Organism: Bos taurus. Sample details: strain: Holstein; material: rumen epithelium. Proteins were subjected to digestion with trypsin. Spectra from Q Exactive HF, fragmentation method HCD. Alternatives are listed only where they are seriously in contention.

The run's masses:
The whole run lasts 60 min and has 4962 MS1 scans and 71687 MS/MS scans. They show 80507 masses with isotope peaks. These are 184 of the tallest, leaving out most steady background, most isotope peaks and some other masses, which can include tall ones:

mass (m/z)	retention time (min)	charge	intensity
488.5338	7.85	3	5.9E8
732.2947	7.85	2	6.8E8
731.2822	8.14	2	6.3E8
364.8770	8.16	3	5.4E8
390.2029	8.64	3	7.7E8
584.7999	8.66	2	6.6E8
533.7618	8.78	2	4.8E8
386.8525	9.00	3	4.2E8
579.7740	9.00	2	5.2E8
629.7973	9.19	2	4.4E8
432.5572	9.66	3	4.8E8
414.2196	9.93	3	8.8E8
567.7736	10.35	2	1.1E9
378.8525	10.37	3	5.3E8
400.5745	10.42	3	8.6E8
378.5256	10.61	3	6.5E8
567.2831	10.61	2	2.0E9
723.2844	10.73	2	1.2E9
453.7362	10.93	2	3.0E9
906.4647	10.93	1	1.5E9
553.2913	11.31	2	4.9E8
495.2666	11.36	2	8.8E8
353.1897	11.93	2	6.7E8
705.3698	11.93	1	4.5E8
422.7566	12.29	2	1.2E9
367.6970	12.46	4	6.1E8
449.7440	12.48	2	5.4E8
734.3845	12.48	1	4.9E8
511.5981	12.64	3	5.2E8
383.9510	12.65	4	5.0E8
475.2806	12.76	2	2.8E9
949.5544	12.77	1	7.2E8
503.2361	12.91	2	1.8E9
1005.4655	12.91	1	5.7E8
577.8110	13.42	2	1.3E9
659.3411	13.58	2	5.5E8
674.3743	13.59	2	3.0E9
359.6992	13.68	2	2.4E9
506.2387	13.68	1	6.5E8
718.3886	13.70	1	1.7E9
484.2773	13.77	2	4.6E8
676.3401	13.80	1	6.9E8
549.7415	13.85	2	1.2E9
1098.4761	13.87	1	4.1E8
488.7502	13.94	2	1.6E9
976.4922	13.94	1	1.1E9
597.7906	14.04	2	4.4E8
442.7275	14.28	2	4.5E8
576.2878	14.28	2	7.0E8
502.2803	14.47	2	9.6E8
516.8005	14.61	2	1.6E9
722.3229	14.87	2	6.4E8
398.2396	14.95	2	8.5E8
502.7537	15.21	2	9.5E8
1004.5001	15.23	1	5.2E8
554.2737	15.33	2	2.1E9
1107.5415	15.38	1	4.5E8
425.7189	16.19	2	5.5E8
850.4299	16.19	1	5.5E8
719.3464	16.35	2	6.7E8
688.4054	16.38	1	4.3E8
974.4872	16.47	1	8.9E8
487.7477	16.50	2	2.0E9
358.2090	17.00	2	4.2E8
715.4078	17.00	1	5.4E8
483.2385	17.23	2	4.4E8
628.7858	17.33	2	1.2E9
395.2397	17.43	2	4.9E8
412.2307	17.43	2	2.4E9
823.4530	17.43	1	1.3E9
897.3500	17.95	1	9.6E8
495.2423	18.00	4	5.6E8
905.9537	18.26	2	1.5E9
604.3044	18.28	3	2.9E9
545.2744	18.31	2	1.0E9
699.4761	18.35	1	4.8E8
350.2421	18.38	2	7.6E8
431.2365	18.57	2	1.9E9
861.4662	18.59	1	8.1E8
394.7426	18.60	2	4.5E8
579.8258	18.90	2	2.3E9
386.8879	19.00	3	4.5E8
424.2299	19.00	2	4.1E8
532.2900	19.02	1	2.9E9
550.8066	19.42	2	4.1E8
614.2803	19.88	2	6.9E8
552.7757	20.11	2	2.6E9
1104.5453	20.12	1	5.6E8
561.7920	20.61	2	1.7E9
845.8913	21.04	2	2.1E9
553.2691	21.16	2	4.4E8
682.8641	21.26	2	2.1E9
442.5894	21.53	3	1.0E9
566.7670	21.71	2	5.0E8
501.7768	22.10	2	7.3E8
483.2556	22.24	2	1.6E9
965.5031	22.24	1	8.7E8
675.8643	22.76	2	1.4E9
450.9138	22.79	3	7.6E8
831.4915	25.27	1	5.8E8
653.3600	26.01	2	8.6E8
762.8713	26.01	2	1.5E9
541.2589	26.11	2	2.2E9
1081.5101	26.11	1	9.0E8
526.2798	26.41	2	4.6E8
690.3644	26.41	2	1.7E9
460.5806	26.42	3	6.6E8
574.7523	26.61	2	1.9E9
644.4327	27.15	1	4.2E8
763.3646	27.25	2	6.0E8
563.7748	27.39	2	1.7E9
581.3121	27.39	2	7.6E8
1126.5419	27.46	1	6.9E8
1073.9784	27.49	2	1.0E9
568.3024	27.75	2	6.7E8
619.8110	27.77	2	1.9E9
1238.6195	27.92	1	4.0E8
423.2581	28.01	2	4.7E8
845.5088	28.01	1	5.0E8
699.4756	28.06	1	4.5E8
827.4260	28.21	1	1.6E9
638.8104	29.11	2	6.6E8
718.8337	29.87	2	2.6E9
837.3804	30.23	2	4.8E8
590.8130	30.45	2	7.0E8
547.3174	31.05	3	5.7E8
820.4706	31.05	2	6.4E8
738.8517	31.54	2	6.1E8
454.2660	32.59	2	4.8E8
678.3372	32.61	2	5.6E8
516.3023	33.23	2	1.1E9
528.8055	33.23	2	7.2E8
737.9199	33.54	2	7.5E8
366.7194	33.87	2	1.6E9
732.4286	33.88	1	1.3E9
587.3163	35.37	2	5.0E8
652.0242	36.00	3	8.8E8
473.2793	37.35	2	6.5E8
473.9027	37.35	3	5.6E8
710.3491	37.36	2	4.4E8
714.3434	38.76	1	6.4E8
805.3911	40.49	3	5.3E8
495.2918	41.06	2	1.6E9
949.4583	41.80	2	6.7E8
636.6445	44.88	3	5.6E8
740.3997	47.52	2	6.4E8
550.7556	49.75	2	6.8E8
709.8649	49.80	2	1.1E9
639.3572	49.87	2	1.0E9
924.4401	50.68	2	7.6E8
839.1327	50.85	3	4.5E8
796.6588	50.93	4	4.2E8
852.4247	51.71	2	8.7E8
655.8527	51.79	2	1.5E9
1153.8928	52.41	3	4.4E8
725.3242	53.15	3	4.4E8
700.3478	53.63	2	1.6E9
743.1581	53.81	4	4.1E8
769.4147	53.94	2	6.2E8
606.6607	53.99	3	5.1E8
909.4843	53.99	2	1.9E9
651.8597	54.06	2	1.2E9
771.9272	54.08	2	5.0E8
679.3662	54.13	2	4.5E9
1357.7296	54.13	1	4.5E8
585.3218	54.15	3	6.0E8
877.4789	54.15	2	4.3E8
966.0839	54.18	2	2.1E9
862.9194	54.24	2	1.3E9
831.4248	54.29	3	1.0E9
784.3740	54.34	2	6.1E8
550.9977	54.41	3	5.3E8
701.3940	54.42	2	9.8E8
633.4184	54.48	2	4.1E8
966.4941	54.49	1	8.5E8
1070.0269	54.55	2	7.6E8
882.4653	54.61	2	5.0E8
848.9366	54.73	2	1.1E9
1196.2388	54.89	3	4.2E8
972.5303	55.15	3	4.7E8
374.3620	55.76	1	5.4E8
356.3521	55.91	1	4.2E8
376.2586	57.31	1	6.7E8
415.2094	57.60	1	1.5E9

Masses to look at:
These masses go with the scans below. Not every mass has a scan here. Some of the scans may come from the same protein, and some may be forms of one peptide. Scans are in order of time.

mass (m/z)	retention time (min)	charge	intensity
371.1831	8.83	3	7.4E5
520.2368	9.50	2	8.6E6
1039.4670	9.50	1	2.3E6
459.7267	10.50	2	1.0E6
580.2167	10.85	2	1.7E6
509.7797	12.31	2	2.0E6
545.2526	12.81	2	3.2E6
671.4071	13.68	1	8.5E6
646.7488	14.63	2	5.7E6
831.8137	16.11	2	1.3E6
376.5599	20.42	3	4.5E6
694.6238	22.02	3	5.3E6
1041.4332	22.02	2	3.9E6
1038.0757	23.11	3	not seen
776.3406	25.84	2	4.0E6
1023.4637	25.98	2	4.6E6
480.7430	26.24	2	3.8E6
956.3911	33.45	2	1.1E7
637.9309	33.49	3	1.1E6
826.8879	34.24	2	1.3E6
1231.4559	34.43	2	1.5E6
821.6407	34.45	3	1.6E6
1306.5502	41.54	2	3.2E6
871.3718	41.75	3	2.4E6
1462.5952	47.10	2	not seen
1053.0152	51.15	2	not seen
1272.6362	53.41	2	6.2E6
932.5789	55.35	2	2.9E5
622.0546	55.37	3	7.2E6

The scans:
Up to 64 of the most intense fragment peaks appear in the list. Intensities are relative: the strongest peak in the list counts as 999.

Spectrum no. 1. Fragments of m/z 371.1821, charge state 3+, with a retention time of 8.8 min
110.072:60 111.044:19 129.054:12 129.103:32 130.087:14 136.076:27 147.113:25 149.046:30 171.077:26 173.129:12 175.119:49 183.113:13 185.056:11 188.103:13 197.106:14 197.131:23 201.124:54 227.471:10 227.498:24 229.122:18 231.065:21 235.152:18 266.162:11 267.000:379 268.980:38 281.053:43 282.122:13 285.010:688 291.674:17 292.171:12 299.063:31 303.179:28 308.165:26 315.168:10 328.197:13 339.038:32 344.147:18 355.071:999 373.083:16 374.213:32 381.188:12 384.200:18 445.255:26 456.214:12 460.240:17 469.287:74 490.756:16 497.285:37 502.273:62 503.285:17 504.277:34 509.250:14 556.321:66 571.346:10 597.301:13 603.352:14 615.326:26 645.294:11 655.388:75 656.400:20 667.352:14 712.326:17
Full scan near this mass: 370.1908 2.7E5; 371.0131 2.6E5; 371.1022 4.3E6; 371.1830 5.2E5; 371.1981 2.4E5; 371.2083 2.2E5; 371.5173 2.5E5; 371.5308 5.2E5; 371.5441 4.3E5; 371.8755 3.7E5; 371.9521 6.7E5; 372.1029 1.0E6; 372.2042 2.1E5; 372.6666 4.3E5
Interpretation: VTAQDHGMPR
Est. probability: 0.90
Also possible: none close
Source protein: Cadherin EGF LAG seven-pass G-type receptor 2 (CELSR2, G3MXZ5)
Marked peaks: imm(H) 110.072, a2 173.129, y1 175.119, b2-H2O 183.113, b2 201.124, y8^2+ 456.214, y4 460.240, y5 597.301, y6 712.326

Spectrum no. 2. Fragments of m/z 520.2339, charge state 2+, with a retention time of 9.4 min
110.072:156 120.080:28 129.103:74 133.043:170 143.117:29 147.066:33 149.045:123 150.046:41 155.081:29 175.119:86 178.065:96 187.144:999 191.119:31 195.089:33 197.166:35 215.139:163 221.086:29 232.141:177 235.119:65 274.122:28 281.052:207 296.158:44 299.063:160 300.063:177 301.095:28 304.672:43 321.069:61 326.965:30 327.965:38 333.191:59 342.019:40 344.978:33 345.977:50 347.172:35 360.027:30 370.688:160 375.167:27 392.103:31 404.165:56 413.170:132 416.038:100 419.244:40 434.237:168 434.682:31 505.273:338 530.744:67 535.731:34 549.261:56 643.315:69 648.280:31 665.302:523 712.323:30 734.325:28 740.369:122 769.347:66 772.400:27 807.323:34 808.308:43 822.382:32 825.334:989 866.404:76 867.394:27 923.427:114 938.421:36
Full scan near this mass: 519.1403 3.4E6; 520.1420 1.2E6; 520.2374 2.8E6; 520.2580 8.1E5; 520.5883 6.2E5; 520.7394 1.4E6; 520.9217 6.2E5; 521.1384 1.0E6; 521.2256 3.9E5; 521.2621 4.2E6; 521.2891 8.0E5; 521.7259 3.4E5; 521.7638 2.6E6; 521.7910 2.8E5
Interpretation: TLC[Carbamidomethyl]C[Carbamidomethyl]ATTGR
Est. probability: 0.99
Also possible: none close
Source protein: Fibrillin-2 (FBN2, F1MTZ4)
Marked peaks: imm(C(cam)) 133.043, y1 175.119, a2 187.144, b2 215.139, y2 232.141, int. LC[Carbamidomethyl] 274.122, int. C[Carbamidomethyl]C[Carbamidomethyl] 321.069, y3 333.191, a3 347.172, b3 375.167, int. C[Carbamidomethyl]C[Carbamidomethyl]A 392.103, y7-H2O^2+ 404.165, y7^2+ 413.170, y4 434.237, y5 505.273, y6-NH3 648.280, y6 665.302, y7-H2O 807.323, y7-NH3 808.308, y7 825.334, y8 938.421
Probably co-isolated: KIC[Carbamidomethyl]PHGPGYTTDGR (3+, m/z 520.26): y5 549.261, y6 712.323, y7 769.347, y8 866.404, y9 923.427

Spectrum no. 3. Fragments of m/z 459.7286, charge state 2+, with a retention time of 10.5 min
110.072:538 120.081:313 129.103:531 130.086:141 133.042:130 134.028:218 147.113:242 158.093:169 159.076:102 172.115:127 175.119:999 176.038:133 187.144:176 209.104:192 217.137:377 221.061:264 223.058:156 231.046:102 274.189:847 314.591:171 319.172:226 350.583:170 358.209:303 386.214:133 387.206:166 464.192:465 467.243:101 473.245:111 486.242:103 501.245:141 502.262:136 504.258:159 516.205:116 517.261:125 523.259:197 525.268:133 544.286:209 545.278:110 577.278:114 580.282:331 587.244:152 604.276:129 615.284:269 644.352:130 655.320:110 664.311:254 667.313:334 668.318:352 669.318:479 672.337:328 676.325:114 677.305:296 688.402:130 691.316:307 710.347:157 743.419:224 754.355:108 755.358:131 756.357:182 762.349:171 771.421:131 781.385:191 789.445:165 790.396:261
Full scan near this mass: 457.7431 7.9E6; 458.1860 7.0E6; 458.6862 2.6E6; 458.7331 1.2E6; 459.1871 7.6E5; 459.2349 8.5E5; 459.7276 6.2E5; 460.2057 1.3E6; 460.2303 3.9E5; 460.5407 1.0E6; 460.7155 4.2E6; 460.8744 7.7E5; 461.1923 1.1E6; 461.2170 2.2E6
Interpretation: LNSSMGPGR
Est. probability: 0.90
Also possible: none close
Source protein: Galectin (LGALS8, A0A3Q1M2G9)
Marked peaks: y1-NH3 158.093, y1 175.119, y4 386.214, b5-NH3 516.205, y5 517.261, y6 604.276, y7 691.316

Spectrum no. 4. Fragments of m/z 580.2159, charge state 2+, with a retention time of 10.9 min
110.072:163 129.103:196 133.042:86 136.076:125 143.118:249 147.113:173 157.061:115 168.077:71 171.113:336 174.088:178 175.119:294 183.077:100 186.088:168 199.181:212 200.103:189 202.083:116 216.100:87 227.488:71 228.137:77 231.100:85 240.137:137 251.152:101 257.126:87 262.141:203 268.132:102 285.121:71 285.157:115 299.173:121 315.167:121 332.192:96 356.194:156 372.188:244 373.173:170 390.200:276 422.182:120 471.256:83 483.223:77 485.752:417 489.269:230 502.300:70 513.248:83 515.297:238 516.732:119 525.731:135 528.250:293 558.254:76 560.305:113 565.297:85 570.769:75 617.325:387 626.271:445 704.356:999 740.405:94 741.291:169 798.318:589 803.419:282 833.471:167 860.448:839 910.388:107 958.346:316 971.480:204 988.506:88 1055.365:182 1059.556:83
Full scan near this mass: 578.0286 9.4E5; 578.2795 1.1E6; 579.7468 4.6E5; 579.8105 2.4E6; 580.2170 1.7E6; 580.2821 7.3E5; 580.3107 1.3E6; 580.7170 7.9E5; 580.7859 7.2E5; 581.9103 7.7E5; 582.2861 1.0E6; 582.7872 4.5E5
Interpretation: NSC[Carbamidomethyl]GDGFC[Carbamidomethyl]SR
Est. probability: 0.99
Also possible: none close
Source protein: Fibrillin-2 (FBN2, F1MTZ4)
Marked peaks: imm(C(cam)) 133.042, a2 174.088, y1 175.119, b2 202.083, y3 422.182, y5 626.271, y6 741.291, y7 798.318, y8 958.346

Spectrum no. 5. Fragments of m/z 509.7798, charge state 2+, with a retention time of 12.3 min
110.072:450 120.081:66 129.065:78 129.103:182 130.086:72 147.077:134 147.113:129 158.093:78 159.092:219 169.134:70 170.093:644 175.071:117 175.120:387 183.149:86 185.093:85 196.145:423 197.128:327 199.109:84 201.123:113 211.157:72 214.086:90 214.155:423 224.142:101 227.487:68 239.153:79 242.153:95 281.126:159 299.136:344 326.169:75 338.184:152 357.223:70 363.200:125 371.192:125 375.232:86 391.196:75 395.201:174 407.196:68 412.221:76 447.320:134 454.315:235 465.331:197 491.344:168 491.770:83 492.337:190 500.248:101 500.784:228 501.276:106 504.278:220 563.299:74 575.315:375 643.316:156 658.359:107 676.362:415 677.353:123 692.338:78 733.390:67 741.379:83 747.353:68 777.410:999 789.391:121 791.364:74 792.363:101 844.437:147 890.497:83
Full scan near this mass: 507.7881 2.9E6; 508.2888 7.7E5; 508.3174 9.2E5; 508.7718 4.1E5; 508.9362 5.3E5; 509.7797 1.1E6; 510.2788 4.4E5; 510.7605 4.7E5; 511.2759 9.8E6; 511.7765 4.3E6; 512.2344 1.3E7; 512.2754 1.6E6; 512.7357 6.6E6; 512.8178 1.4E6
Interpretation: QITTAETVR
Est. probability: 0.99
Also possible: none close
Source protein: EMAP like 2 (EML2, A0A3Q1LJU5)
Marked peaks: y1-NH3 158.093, y1 175.120, a2 214.155, b2-H2O 224.142, b2 242.153, b3-NH3 326.169, y3-H2O 357.223, y3 375.232, y4 504.278, y5 575.315, y6-H2O 658.359, y6 676.362, y7 777.410, b8 844.437, y8 890.497

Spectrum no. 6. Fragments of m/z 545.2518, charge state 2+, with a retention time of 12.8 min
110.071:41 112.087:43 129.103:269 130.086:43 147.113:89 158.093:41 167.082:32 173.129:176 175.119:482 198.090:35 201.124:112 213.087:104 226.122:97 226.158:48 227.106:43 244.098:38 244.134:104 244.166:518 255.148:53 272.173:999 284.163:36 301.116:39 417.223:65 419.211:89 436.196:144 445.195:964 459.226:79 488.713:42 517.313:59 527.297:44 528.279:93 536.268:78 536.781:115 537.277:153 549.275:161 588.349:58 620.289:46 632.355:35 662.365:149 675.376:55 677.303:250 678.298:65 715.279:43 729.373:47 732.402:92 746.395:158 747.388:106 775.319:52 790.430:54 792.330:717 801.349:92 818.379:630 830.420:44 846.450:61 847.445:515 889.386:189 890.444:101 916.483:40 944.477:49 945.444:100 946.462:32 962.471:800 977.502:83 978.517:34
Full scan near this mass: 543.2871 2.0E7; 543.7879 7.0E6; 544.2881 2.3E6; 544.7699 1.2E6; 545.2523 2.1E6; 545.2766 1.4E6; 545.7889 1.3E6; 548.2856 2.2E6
Interpretation: LSPN[Deamidated]GAC[Carbamidomethyl]VDR
Est. probability: 0.99
Also possible: none close
Source protein: Fibrillin-2 (FBN2, F1MTZ4)
Marked peaks: imm(R-NH3) 112.087, y1-NH3 158.093, a2 173.129, y1 175.119, b2 201.124, y8-H2O^2+ 436.196, y8^2+ 445.195, y9^2+ 488.713, y5 620.289, y6 677.303, y7 792.330, y8 889.386

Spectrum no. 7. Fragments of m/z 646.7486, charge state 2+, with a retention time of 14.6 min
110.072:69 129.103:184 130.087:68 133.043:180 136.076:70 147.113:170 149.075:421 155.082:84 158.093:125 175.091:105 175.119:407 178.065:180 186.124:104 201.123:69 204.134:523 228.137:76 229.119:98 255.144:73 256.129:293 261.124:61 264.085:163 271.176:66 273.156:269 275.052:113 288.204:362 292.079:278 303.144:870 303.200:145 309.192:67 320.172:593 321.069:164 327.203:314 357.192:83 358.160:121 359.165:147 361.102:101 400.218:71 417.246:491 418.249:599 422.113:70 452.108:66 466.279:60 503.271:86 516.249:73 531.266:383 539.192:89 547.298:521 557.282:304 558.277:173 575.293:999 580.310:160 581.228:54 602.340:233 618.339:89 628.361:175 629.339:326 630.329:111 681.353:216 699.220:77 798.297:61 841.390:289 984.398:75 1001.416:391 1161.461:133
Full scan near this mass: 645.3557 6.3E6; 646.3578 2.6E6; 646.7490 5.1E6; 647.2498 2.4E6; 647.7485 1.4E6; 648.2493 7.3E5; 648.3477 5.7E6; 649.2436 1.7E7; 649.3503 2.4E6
Interpretation: MC[Carbamidomethyl]C[Carbamidomethyl]C[Carbamidomethyl]TYNVGK
Est. probability: 0.99
Also possible: none close
Source protein: Fibrillin-2 (FBN2, F1MTZ4)
Marked peaks: y1-H2O 129.103, y1-NH3 130.087, imm(C(cam)) 133.043, imm(Y) 136.076, y1 147.113, y2-H2O 186.124, y2 204.134, a2 264.085, b2 292.079, y3 303.200, y4-NH3 400.218, y4 417.246, b3 452.108, int. C[Carbamidomethyl]TYN 539.192, y5 580.310, y9^2+ 581.228, y6 681.353, y7 841.390, y8-NH3 984.398, y8 1001.416, y9 1161.461

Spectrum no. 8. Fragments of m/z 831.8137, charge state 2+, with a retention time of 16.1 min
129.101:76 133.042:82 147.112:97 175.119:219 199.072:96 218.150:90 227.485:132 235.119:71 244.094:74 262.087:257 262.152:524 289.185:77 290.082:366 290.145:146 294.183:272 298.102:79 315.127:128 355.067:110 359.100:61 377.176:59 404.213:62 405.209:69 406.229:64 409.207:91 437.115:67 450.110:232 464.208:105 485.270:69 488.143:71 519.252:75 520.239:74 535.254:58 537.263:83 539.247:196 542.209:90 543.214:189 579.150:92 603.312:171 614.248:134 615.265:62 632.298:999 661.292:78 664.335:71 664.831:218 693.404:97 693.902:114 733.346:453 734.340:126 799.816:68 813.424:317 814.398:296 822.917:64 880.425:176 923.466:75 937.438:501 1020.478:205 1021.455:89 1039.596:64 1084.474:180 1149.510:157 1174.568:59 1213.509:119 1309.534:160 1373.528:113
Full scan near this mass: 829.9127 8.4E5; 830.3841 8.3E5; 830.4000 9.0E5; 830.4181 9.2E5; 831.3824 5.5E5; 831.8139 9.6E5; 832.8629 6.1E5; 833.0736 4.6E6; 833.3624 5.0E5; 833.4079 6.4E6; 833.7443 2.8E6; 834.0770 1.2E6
Interpretation: C[Carbamidomethyl]EC[Carbamidomethyl]EM[Oxidation]GFTPASDSR
Est. probability: 0.99
Also possible: none close
Source protein: Fibrillin-2 (FBN2, F1MTZ4)
Marked peaks: a1 133.042, y1 175.119, a2 262.087, y2 262.152, b2 290.082, y3 377.176, int. C[Carbamidomethyl]EM[Oxidation] 437.115, b3 450.110, y4 464.208, y5 535.254, b4 579.150, y6-NH3 615.265, y6 632.298, y7 733.346, parent-CH4SO^2+ 799.816, y8 880.425, y9 937.438, y10-CH4SO 1020.478, y10 1084.474, y11-CH4SO 1149.510, y11 1213.509, y12 1373.528

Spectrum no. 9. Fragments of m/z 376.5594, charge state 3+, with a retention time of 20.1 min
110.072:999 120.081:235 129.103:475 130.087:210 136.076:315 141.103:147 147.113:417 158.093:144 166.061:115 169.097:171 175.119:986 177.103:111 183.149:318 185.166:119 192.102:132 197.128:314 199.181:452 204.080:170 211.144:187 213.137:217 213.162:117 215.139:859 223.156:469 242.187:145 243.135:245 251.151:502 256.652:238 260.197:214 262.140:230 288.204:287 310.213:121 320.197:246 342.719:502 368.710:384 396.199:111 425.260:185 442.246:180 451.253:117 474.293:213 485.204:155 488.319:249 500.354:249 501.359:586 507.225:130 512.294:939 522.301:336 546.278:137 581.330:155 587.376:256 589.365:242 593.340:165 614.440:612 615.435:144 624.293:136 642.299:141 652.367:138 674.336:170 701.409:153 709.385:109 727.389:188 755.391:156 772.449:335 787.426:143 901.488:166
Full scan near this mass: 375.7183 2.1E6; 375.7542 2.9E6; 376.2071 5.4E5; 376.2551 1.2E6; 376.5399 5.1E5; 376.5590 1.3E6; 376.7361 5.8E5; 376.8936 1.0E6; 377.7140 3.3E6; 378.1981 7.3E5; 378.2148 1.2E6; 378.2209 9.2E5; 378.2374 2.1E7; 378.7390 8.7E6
Interpretation: LLEAGRPMIK
Est. probability: 0.90
Also possible: none close
Source protein: Short/branched chain specific acyl-CoA dehydrogenase, mitochondrial (ACADSB, Q5EAD4)
Marked peaks: y1-H2O 129.103, y1-NH3 130.087, y1 147.113, a2 199.181, y2-H2O 242.187, y2 260.197, y8-H2O^2+ 442.246, y8^2+ 451.253, y6 701.409, y7 772.449, y8 901.488

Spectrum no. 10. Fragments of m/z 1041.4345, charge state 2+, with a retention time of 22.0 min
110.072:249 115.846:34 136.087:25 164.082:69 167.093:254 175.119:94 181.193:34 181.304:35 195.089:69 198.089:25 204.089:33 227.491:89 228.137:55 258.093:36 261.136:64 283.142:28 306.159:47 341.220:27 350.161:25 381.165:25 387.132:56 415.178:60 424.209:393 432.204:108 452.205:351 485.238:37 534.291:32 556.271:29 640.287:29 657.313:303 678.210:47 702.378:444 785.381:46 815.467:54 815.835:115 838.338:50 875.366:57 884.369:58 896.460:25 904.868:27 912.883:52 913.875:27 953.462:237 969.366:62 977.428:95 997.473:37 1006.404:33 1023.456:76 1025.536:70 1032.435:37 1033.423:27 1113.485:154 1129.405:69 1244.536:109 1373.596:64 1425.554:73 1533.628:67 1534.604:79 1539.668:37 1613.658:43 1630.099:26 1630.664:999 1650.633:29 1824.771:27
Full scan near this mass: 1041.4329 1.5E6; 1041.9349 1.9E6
Interpretation: AWGHPC[Carbamidomethyl]EMC[Carbamidomethyl]PAQPQPC[Carbamidomethyl]R
Est. probability: 0.99
Also possible: none close
Source protein: Fibrillin-2 (FBN2, F1MTZ4)
Marked peaks: imm(H) 110.072, int. GH-CO 167.093, y1 175.119, int. GH 195.089, int. PC[Carbamidomethyl] 258.093, int. WGH 381.165, int. PC[Carbamidomethyl]E 387.132, y3-NH3 415.178, a4 424.209, y3 432.204, b4 452.205, y5-NH3 640.287, y5 657.313, int. PC[Carbamidomethyl]EMC[Carbamidomethyl] 678.210, y6 785.381, y13^2+ 815.835, b7 838.338, y14-H2O^2+ 875.366, y14^2+ 884.369, y15^2+ 912.883, y8 953.462, b8 969.366, parent-H2O^2+ 1032.435, y9 1113.485, b9 1129.405, y10 1244.536, y11 1373.596, b12 1425.554, y12 1533.628, y13-NH3 1613.658, y13 1630.664, b14 1650.633, y15 1824.771

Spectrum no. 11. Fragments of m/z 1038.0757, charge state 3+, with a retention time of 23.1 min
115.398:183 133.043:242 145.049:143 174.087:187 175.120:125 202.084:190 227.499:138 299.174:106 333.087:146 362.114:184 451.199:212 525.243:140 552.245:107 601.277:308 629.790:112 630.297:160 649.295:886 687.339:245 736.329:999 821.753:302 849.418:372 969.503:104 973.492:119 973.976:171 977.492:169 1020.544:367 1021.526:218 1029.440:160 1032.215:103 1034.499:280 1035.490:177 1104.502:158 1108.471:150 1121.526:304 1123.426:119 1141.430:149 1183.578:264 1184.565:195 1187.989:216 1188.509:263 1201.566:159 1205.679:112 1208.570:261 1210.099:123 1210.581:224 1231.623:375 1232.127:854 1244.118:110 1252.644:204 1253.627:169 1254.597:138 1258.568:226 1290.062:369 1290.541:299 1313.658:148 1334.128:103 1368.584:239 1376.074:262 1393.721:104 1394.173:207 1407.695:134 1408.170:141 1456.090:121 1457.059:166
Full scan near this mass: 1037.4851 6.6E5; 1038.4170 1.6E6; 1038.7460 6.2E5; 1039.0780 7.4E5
Interpretation: NSC[Carbamidomethyl]GDGFC[Carbamidomethyl]SRPNMC[Carbamidomethyl]TC[Carbamidomethyl]SSGQISPTC[Carbamidomethyl]GSK
Est. probability: 0.90
Also possible: none close
Source protein: Fibrillin-2 (FBN2, F1MTZ4)
Marked peaks: imm(C(cam)) 133.043, a2 174.087, b2 202.084, int. GQI 299.174, int. C[Carbamidomethyl]GD 333.087, b3 362.114, y4 451.199, y5 552.245, y6 649.295, y7 736.329, y8 849.418, y10 1034.499, y11-NH3 1104.502, y11 1121.526, b10-H2O 1123.426, b10 1141.430, y21^2+ 1187.989, y12 1208.570, y13 1368.584, y25^2+ 1376.074, y26^2+ 1456.090

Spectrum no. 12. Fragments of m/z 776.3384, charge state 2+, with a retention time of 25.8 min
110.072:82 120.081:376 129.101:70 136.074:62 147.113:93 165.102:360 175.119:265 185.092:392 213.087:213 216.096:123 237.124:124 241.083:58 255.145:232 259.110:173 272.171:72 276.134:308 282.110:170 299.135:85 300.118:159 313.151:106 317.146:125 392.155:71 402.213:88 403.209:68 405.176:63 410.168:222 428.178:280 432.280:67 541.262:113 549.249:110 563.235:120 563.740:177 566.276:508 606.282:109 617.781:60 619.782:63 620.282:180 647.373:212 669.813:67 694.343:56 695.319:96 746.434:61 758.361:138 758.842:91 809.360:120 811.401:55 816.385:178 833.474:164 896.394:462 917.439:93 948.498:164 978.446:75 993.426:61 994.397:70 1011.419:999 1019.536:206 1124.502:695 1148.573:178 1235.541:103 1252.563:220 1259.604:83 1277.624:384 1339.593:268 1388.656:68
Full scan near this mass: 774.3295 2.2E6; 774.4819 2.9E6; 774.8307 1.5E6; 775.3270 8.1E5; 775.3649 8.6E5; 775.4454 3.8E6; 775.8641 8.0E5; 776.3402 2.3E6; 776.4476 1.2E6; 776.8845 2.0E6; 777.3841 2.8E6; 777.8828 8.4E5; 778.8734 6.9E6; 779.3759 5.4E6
Interpretation: DPSQIDSNEPYMR
Est. probability: 0.99
Also possible: none close
Source protein: Eukaryotic translation initiation factor 3 subunit I (EIF3I, Q5E966)
Marked peaks: imm(Y) 136.074, y1 175.119, a2 185.092, b2 213.087, int. SQ 216.096, b3-H2O 282.110, b3 300.118, int. PSQ 313.151, b4-H2O 410.168, b4 428.178, b5 541.262, y4-NH3 549.249, y4 566.276, y10-H2O^2+ 617.781, y5 695.319, y6 809.360, y7 896.394, y8-NH3 994.397, y8 1011.419, y9 1124.502, y10-NH3 1235.541, y10 1252.563, y11 1339.593

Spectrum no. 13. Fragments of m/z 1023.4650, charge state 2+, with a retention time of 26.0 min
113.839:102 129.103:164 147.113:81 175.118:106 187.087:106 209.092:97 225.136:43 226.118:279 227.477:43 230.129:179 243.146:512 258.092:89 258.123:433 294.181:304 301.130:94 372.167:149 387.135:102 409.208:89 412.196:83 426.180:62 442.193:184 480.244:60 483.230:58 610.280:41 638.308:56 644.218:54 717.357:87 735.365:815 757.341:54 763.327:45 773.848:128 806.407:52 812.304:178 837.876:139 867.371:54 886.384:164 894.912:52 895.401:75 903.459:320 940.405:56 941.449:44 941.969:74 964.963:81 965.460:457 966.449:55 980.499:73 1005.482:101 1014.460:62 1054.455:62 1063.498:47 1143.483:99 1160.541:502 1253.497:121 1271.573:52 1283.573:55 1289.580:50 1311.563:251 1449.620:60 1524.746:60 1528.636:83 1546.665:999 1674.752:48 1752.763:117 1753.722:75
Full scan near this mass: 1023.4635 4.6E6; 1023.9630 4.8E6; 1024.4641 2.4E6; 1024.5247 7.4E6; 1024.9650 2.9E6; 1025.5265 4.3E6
Interpretation: AWNKPC[Carbamidomethyl]EPC[Carbamidomethyl]PAPGTADFK
Est. probability: 0.99
Also possible: none close
Source protein: Fibrillin-2 (FBN2, F1MTZ4)
Marked peaks: y1-H2O 129.103, y1 147.113, int. APG 226.118, a2 230.129, int. NK 243.146, int. PC[Carbamidomethyl] 258.092, b2 258.123, y2 294.181, int. WN 301.130, b3 372.167, int. PC[Carbamidomethyl]E 387.135, y3 409.208, int. PC[Carbamidomethyl]PA 426.180, int. PGTAD 442.193, y4 480.244, b4-NH3 483.230, y6 638.308, int. PC[Carbamidomethyl]EPC[Carbamidomethyl] 644.218, y7-H2O 717.357, y7 735.365, b6 757.341, y14^2+ 773.848, y8 806.407, y15^2+ 837.876, b7 886.384, y16^2+ 894.912, y9 903.459, parent-H2O^2+ 1014.460, y10 1063.498, b9 1143.483, y11 1160.541, y12-H2O 1271.573, a11 1283.573, y12 1289.580, b11 1311.563, y13 1449.620, y14-H2O 1528.636, y14 1546.665, y15 1674.752, b16 1752.763

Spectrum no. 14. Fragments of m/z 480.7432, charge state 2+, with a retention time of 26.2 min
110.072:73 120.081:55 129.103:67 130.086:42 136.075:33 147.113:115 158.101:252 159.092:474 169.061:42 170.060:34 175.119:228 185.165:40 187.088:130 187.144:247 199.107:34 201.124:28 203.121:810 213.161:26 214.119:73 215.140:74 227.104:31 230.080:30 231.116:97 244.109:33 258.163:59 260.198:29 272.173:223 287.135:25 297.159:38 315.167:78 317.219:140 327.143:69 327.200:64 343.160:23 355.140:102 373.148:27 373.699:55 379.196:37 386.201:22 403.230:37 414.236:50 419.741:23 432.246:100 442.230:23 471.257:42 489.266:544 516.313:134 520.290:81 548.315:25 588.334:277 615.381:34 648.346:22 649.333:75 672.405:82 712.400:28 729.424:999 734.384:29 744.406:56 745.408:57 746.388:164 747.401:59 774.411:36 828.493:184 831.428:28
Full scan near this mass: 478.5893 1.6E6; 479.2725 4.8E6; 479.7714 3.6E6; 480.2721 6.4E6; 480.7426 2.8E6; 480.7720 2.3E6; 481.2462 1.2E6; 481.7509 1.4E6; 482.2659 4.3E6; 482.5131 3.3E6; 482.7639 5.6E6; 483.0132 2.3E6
Interpretation: EGWVGN[Deamidated]GIK
Est. probability: 0.99
Also possible: none close
Source protein: Fibrillin-2 (FBN2, F1MTZ4)
Marked peaks: y1-H2O 129.103, y1-NH3 130.086, y1 147.113, imm(W) 159.092, b2-H2O 169.061, y2 260.198, y3 317.219, int. GN[Deamidated]GI 343.160, b3-H2O 355.140, b3 373.148, y7-NH3^2+ 379.196, y4-H2O 414.236, y4 432.246, y5 489.266, y6 588.334, y7 774.411, y8 831.428

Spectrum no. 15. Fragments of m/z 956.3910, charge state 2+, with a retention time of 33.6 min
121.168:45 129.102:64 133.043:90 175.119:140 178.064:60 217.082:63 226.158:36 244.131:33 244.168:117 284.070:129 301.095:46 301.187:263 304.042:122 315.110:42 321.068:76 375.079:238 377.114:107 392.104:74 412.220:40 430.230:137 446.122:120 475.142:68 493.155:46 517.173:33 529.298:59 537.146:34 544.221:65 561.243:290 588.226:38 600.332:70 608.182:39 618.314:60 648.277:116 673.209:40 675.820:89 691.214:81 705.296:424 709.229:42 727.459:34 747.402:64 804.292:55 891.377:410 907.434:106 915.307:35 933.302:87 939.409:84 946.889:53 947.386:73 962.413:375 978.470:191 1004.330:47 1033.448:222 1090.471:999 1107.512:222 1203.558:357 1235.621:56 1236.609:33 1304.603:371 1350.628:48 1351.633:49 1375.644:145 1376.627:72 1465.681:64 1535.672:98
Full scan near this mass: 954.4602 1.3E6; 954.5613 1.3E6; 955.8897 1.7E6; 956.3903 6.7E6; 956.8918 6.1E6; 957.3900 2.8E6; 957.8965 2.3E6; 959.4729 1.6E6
Interpretation: SEC[Carbamidomethyl]C[Carbamidomethyl]ATLGAAWGSPC[Carbamidomethyl]ER
Est. probability: 0.99
Also possible: none close
Source protein: Fibrillin-2 (FBN2, F1MTZ4)
Marked peaks: imm(C(cam)) 133.043, y1 175.119, b2 217.082, int. C[Carbamidomethyl]C[Carbamidomethyl] 321.068, b3 377.114, int. C[Carbamidomethyl]C[Carbamidomethyl]A 392.104, int. C[Carbamidomethyl]C[Carbamidomethyl]AT 493.155, b4 537.146, y4-NH3 544.221, y4 561.243, b5 608.182, y5 648.277, b6-H2O 691.214, y6 705.296, b6 709.229, y7 891.377, parent-H2O^2+ 947.386, y8 962.413, y9 1033.448, y10 1090.471, y11 1203.558, y12 1304.603, y13 1375.644, y14 1535.672

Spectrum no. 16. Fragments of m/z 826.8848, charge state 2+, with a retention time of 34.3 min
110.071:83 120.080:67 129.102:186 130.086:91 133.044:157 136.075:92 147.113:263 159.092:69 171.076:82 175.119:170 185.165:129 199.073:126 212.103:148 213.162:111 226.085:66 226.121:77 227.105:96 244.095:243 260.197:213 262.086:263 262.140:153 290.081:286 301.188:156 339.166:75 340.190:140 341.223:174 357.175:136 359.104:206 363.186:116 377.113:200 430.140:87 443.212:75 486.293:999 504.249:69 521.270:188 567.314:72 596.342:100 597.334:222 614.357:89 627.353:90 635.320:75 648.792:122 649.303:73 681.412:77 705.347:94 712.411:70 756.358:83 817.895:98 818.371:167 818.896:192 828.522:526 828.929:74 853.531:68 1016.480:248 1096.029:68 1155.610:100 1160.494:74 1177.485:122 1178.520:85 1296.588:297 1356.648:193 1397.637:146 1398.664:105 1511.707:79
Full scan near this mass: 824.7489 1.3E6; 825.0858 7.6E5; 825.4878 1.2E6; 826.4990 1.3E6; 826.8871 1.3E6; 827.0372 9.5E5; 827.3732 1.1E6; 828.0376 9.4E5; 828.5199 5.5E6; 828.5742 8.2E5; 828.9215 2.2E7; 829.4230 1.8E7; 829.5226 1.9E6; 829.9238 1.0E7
Interpretation: QDLPNAMNAAEITDK + a sodium ion in place of a proton (+21.982 Da) (site open)
Est. probability: 0.40
Also possible: none close
Source protein: ADP-ribosylation factor 1 (ARF1, P84080) (or a close relative), if the peptide is right
Marked peaks: y1-H2O 129.102, y1-NH3 130.086, y1 147.113, b2-H2O 226.085, b2 244.095, y2 262.140, b3-H2O 339.166, b3 357.175, y3 363.186, y12^2+ 648.792, y13^2+ 705.347, parent-NH3^2+ 818.371, b11 1177.485, y12 1296.588

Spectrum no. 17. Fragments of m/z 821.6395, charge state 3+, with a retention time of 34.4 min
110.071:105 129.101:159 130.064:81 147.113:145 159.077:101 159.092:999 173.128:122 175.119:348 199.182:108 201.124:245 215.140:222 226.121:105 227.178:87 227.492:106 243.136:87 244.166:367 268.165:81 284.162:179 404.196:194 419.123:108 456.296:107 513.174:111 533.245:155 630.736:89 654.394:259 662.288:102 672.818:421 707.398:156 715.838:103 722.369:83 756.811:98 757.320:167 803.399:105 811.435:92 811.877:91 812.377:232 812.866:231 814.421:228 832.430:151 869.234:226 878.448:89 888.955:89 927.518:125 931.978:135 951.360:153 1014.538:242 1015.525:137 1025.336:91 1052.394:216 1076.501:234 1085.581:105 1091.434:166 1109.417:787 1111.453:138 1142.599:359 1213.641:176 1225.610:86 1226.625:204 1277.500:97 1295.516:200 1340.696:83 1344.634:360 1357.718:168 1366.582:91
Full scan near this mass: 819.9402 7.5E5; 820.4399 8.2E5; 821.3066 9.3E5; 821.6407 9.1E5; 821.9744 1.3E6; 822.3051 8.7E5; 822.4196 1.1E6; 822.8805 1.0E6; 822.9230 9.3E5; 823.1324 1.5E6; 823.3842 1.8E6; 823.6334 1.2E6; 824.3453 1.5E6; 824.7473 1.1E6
Interpretation: MDAC[Carbamidomethyl]C[Carbamidomethyl]C[Carbamidomethyl]AVGAAWGTEC[Carbamidomethyl]EEC[Carbamidomethyl]PK picked at isotope +1
Est. probability: 0.99
Also possible: none close
Source protein: Fibrillin-2 (FBN2, F1MTZ4)
Marked peaks: y1-H2O 129.101, y1 147.113, imm(W) 159.092, y2 244.166, y3 404.196, int. EC[Carbamidomethyl]E 419.123, y4 533.245, y5 662.288, b7 869.234, y7 951.360, b9 1025.336, y8 1052.394, y9-H2O 1091.434, y9 1109.417, y10-H2O 1277.500, y10 1295.516

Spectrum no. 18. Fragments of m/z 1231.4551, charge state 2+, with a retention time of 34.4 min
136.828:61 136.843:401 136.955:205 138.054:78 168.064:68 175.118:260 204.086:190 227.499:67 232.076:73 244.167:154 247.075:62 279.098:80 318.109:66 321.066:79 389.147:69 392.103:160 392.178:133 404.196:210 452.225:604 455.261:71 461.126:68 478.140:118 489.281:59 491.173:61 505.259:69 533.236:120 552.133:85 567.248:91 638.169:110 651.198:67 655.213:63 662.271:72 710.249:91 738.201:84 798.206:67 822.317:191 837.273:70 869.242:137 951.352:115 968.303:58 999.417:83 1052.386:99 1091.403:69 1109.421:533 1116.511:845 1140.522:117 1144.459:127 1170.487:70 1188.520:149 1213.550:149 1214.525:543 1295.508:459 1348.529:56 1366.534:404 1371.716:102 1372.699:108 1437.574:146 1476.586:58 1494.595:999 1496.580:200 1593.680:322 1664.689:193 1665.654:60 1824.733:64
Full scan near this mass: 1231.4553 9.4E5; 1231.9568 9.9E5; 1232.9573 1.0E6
Interpretation: MDAC[Carbamidomethyl]C[Carbamidomethyl]C[Carbamidomethyl]AVGAAWGTEC[Carbamidomethyl]EEC[Carbamidomethyl]PK
Est. probability: 0.99
Also possible: none close
Source protein: Fibrillin-2 (FBN2, F1MTZ4)
Marked peaks: int. AC[Carbamidomethyl] 232.076, y2 244.167, b2 247.075, b3 318.109, int. C[Carbamidomethyl]C[Carbamidomethyl] 321.066, int. AC[Carbamidomethyl]C[Carbamidomethyl] 392.103, y3 404.196, b4 478.140, int. C[Carbamidomethyl]C[Carbamidomethyl]AV 491.173, y4 533.236, int. AC[Carbamidomethyl]C[Carbamidomethyl]C[Carbamidomethyl] 552.133, b5 638.169, y5 662.271, b6 798.206, y6 822.317, b7 869.242, y7 951.352, b8 968.303, y8 1052.386, y9-H2O 1091.403, y9 1109.421, y10 1295.508, y11-H2O 1348.529, y11 1366.534, y12 1437.574, y13-H2O 1476.586, y13 1494.595, y14 1593.680, y15 1664.689, y16 1824.733

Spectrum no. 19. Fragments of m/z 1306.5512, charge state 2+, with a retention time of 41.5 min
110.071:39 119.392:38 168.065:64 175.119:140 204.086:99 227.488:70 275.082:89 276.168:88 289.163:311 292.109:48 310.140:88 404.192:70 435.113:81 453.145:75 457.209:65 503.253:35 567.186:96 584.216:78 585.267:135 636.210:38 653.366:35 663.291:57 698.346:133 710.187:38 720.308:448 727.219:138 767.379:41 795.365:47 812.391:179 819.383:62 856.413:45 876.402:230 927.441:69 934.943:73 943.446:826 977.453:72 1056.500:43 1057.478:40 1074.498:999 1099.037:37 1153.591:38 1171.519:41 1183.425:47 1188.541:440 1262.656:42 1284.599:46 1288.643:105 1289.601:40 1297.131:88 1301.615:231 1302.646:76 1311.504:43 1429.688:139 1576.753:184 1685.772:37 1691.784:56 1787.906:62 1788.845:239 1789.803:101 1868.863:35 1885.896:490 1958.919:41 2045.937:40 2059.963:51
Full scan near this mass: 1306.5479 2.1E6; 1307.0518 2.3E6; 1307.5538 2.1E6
Interpretation: YEC[Carbamidomethyl]NC[Carbamidomethyl]PPDFQLNPTGVGC[Carbamidomethyl]VDNR
Est. probability: 0.99
Also possible: none close
Source protein: Fibrillin-2 (FBN2, F1MTZ4)
Marked peaks: y1 175.119, int. C[Carbamidomethyl]N 275.082, y2 289.163, int. PPD 310.140, y3 404.192, int. C[Carbamidomethyl]NC[Carbamidomethyl] 435.113, b3 453.145, int. PPDF 457.209, y4 503.253, b4 567.186, int. PPDFQ 585.267, y5 663.291, b5-NH3 710.187, y6 720.308, b5 727.219, y7 819.383, y8 876.402, y17-NH3^2+ 934.943, y17^2+ 943.446, y9 977.453, y10-H2O 1056.500, y10-NH3 1057.478, y10 1074.498, y11-NH3 1171.519, b9 1183.425, y11 1188.541, y12-NH3 1284.599, y12 1301.615, y13 1429.688, y14 1576.753, y15 1691.784, y16 1788.845, y17-NH3 1868.863, y17 1885.896, y18 2045.937

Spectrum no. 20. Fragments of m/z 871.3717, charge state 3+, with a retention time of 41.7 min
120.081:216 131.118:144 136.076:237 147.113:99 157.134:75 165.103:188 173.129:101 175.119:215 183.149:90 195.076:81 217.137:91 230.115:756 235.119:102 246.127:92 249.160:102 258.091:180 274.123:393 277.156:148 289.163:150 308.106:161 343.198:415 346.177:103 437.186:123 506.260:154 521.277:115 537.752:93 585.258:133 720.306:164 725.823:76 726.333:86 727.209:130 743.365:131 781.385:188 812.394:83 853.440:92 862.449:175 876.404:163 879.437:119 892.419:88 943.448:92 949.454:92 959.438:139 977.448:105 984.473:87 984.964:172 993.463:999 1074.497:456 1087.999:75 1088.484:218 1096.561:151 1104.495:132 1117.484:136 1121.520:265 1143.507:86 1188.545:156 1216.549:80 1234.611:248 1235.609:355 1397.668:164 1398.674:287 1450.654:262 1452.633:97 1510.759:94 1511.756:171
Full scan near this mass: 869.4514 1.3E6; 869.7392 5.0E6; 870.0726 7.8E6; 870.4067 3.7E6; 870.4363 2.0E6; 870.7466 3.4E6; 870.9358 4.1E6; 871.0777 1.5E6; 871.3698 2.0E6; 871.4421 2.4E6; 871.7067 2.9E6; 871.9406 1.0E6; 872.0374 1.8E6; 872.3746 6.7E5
The same neutral mass as scan 19, in a different charge state and at about the same time. Shared peaks include that scan's y1, y2, y6, y8, y9, y10, y11 and y17^2+.
Interpretation: YEC[Carbamidomethyl]NC[Carbamidomethyl]PPDFQLNPTGVGC[Carbamidomethyl]VDNR
Est. probability: 0.90
Also possible: none close
Source protein: Fibrillin-2 (FBN2, F1MTZ4)
Marked peaks: imm(F) 120.081, imm(Y) 136.076, y1 175.119, y2 289.163, y10^2+ 537.752, y6 720.306, b5 727.209, y8 876.404, y17^2+ 943.448, y9-H2O 959.438, y9 977.448, y10 1074.497, y11 1188.545
Probably co-isolated: TQLYLQPDAYGSLDR (2+, m/z 870.44): b2 230.115, b3 343.198, b4 506.260, y7 781.385, y9 993.463, y10 1121.520, y11 1234.611, y12 1397.668, y13 1510.759

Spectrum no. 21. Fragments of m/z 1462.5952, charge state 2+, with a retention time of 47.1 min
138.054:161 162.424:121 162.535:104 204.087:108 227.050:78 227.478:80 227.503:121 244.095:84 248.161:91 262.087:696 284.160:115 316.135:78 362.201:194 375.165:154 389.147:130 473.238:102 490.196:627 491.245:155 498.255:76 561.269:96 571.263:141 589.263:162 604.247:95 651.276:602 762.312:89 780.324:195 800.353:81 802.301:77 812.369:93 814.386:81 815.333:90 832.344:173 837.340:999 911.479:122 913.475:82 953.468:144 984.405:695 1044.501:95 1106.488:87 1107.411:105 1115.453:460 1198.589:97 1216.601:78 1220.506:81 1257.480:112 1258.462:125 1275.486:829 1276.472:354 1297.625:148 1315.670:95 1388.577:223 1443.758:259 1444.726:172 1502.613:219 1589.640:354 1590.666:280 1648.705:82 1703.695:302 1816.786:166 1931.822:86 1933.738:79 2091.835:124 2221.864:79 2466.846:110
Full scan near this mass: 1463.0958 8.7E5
Interpretation: TC[Carbamidomethyl]IDVNEC[Carbamidomethyl]DLNSNIC[Carbamidomethyl]MFGEC[Carbamidomethyl]ENTK picked at isotope +1
Est. probability: 0.99
Also possible: none close
Source protein: Fibrillin-2 (FBN2, F1MTZ4)
Marked peaks: int. NE 244.095, y2 248.161, b2 262.087, y3 362.201, b3 375.165, int. C[Carbamidomethyl]ID 389.147, y4-H2O 473.238, b4 490.196, y4 491.245, a5 561.269, b5-H2O 571.263, b5 589.263, y5 651.276, y6-H2O 762.312, y6 780.324, b7-NH3 815.333, b7 832.344, y7 837.340, y8 984.405, b9 1107.411, y9 1115.453, b10 1220.506, y10-H2O 1257.480, y10-NH3 1258.462, y10 1275.486, y11 1388.577, y12 1502.613, y13 1589.640, b14 1648.705, y14 1703.695, y15 1816.786, y16 1931.822, y17 2091.835

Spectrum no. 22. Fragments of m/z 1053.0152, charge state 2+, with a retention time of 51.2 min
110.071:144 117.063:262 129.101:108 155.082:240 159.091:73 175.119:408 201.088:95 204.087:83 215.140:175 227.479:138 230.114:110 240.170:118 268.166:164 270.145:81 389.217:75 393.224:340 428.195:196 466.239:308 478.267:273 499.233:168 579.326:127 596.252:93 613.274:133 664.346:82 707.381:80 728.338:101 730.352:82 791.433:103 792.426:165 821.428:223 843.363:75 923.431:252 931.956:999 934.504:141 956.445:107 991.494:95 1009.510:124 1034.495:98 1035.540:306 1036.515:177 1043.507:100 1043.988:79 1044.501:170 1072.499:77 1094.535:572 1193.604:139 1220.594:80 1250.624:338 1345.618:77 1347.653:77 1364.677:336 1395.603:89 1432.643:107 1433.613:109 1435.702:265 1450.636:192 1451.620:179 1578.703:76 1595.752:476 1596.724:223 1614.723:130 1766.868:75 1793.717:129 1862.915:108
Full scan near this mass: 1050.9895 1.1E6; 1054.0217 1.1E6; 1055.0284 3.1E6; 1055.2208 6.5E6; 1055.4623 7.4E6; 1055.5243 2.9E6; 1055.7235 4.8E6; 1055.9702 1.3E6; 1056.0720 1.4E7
Interpretation: EIPGIC[Carbamidomethyl]ANGVC[Carbamidomethyl]INQIGSFR
Est. probability: 0.99
Also possible: none close
Source protein: Fibrillin-2 (FBN2, F1MTZ4)
Marked peaks: int. PG 155.082, y1 175.119, a2 215.140, int. IPG 268.166, int. PGIC[Carbamidomethyl] 428.195, y4 466.239, int. PGIC[Carbamidomethyl]A 499.233, y5 579.326, int. PGIC[Carbamidomethyl]AN 613.274, y6 707.381, y7 821.428, y17-NH3^2+ 923.431, y17^2+ 931.956, y8 934.504, parent-NH3^2+ 1044.501, y9 1094.535, y10 1193.604, y11 1250.624, y12-NH3 1347.653, y12 1364.677, y13 1435.702, y14-NH3 1578.703, y14 1595.752, y17 1862.915

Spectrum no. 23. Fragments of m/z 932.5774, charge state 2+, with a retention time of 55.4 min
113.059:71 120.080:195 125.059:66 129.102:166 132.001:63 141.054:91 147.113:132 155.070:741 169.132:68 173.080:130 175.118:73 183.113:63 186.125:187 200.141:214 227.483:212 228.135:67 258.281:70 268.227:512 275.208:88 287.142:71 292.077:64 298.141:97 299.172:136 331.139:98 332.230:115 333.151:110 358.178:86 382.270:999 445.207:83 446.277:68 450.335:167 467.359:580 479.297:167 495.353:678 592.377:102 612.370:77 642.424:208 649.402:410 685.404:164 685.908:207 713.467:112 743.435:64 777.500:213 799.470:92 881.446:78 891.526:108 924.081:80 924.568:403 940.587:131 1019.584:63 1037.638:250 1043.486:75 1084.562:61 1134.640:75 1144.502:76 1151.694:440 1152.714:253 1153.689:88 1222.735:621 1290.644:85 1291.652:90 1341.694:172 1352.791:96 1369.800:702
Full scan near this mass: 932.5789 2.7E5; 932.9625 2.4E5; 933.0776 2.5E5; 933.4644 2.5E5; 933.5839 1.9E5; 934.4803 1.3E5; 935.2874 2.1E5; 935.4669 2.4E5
Interpretation: [Myristoyl]-GNIFANLFKGLFGKK
Est. probability: 0.90
Also possible: none close
Source protein: ADP-ribosylation factor 1 (ARF1, P84080)
Marked peaks: imm(F) 120.080, y1-H2O 129.102, y1 147.113, int. KG 186.125, int. NI-CO 200.141, int. NI 228.135, b1 268.227, y2 275.208, int. ANL 299.172, y3 332.230, b2 382.270, int. LFKG 446.277, a3 467.359, y4 479.297, b3 495.353, y5 592.377, b4 642.424, y6 649.402, y12^2+ 685.404, y12^2+ iso1 685.908, b5 713.467, y7 777.500, y8 924.568, b7 940.587, y10 1151.694, y11 1222.735, y12 1369.800

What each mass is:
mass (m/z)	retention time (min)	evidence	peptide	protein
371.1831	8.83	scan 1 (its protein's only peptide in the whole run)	VTAQDHGMPR	CELSR2 (rests on one peptide)
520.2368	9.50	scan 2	TLC[Carbamidomethyl]C[Carbamidomethyl]ATTGR	FBN2
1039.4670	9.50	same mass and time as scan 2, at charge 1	TLC[Carbamidomethyl]C[Carbamidomethyl]ATTGR	FBN2
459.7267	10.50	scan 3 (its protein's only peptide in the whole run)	LNSSMGPGR	LGALS8 (rests on one peptide)
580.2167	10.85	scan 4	NSC[Carbamidomethyl]GDGFC[Carbamidomethyl]SR	FBN2
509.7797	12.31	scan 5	QITTAETVR	EML2
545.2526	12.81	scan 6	LSPN[Deamidated]GAC[Carbamidomethyl]VDR	FBN2
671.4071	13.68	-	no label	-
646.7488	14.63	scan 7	MC[Carbamidomethyl]C[Carbamidomethyl]C[Carbamidomethyl]TYNVGK	FBN2
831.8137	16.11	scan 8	C[Carbamidomethyl]EC[Carbamidomethyl]EM[Oxidation]GFTPASDSR	FBN2
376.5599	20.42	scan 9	LLEAGRPMIK	ACADSB
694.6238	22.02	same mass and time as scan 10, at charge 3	AWGHPC[Carbamidomethyl]EMC[Carbamidomethyl]PAQPQPC[Carbamidomethyl]R	FBN2
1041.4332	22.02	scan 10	AWGHPC[Carbamidomethyl]EMC[Carbamidomethyl]PAQPQPC[Carbamidomethyl]R	FBN2
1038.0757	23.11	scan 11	NSC[Carbamidomethyl]GDGFC[Carbamidomethyl]SRPNMC[Carbamidomethyl]TC[Carbamidomethyl]SSGQISPTC[Carbamidomethyl]GSK	FBN2
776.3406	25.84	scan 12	DPSQIDSNEPYMR	EIF3I
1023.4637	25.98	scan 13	AWNKPC[Carbamidomethyl]EPC[Carbamidomethyl]PAPGTADFK	FBN2
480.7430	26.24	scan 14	EGWVGN[Deamidated]GIK	FBN2
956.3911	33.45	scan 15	SEC[Carbamidomethyl]C[Carbamidomethyl]ATLGAAWGSPC[Carbamidomethyl]ER	FBN2
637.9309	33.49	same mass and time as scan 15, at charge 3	SEC[Carbamidomethyl]C[Carbamidomethyl]ATLGAAWGSPC[Carbamidomethyl]ER	FBN2
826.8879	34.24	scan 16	QDLPNAMNAAEITDK, carrying a sodium ion in place of a proton (+21.982 Da) at an undetermined site (only a guess)	ARF1 (or a close relative), if the peptide is right
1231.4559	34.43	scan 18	MDAC[Carbamidomethyl]C[Carbamidomethyl]C[Carbamidomethyl]AVGAAWGTEC[Carbamidomethyl]EEC[Carbamidomethyl]PK	FBN2
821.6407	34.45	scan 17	MDAC[Carbamidomethyl]C[Carbamidomethyl]C[Carbamidomethyl]AVGAAWGTEC[Carbamidomethyl]EEC[Carbamidomethyl]PK picked at isotope +1	FBN2
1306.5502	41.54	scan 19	YEC[Carbamidomethyl]NC[Carbamidomethyl]PPDFQLNPTGVGC[Carbamidomethyl]VDNR	FBN2
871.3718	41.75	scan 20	YEC[Carbamidomethyl]NC[Carbamidomethyl]PPDFQLNPTGVGC[Carbamidomethyl]VDNR	FBN2
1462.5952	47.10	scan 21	TC[Carbamidomethyl]IDVNEC[Carbamidomethyl]DLNSNIC[Carbamidomethyl]MFGEC[Carbamidomethyl]ENTK picked at isotope +1	FBN2
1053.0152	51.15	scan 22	EIPGIC[Carbamidomethyl]ANGVC[Carbamidomethyl]INQIGSFR	FBN2
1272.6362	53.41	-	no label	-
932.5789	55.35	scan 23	[Myristoyl]-GNIFANLFKGLFGKK	ARF1
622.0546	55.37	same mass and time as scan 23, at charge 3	[Myristoyl]-GNIFANLFKGLFGKK	ARF1

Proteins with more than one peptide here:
- Scans 2, 4, 6, 7, 8, 10, 11, 13, 14, 15, 17, 18, 19, 20, 21 and 22: 14 peptides of Fibrillin-2 (FBN2, F1MTZ4). These scans cover residues 117-144, 237-262, 918-934, 1022-1042, 1322-1345, 1397-1405, 1474-1487, 1554-1575, 1761-1788, 1814-1832 and 1884-1893 of its 2912 residues.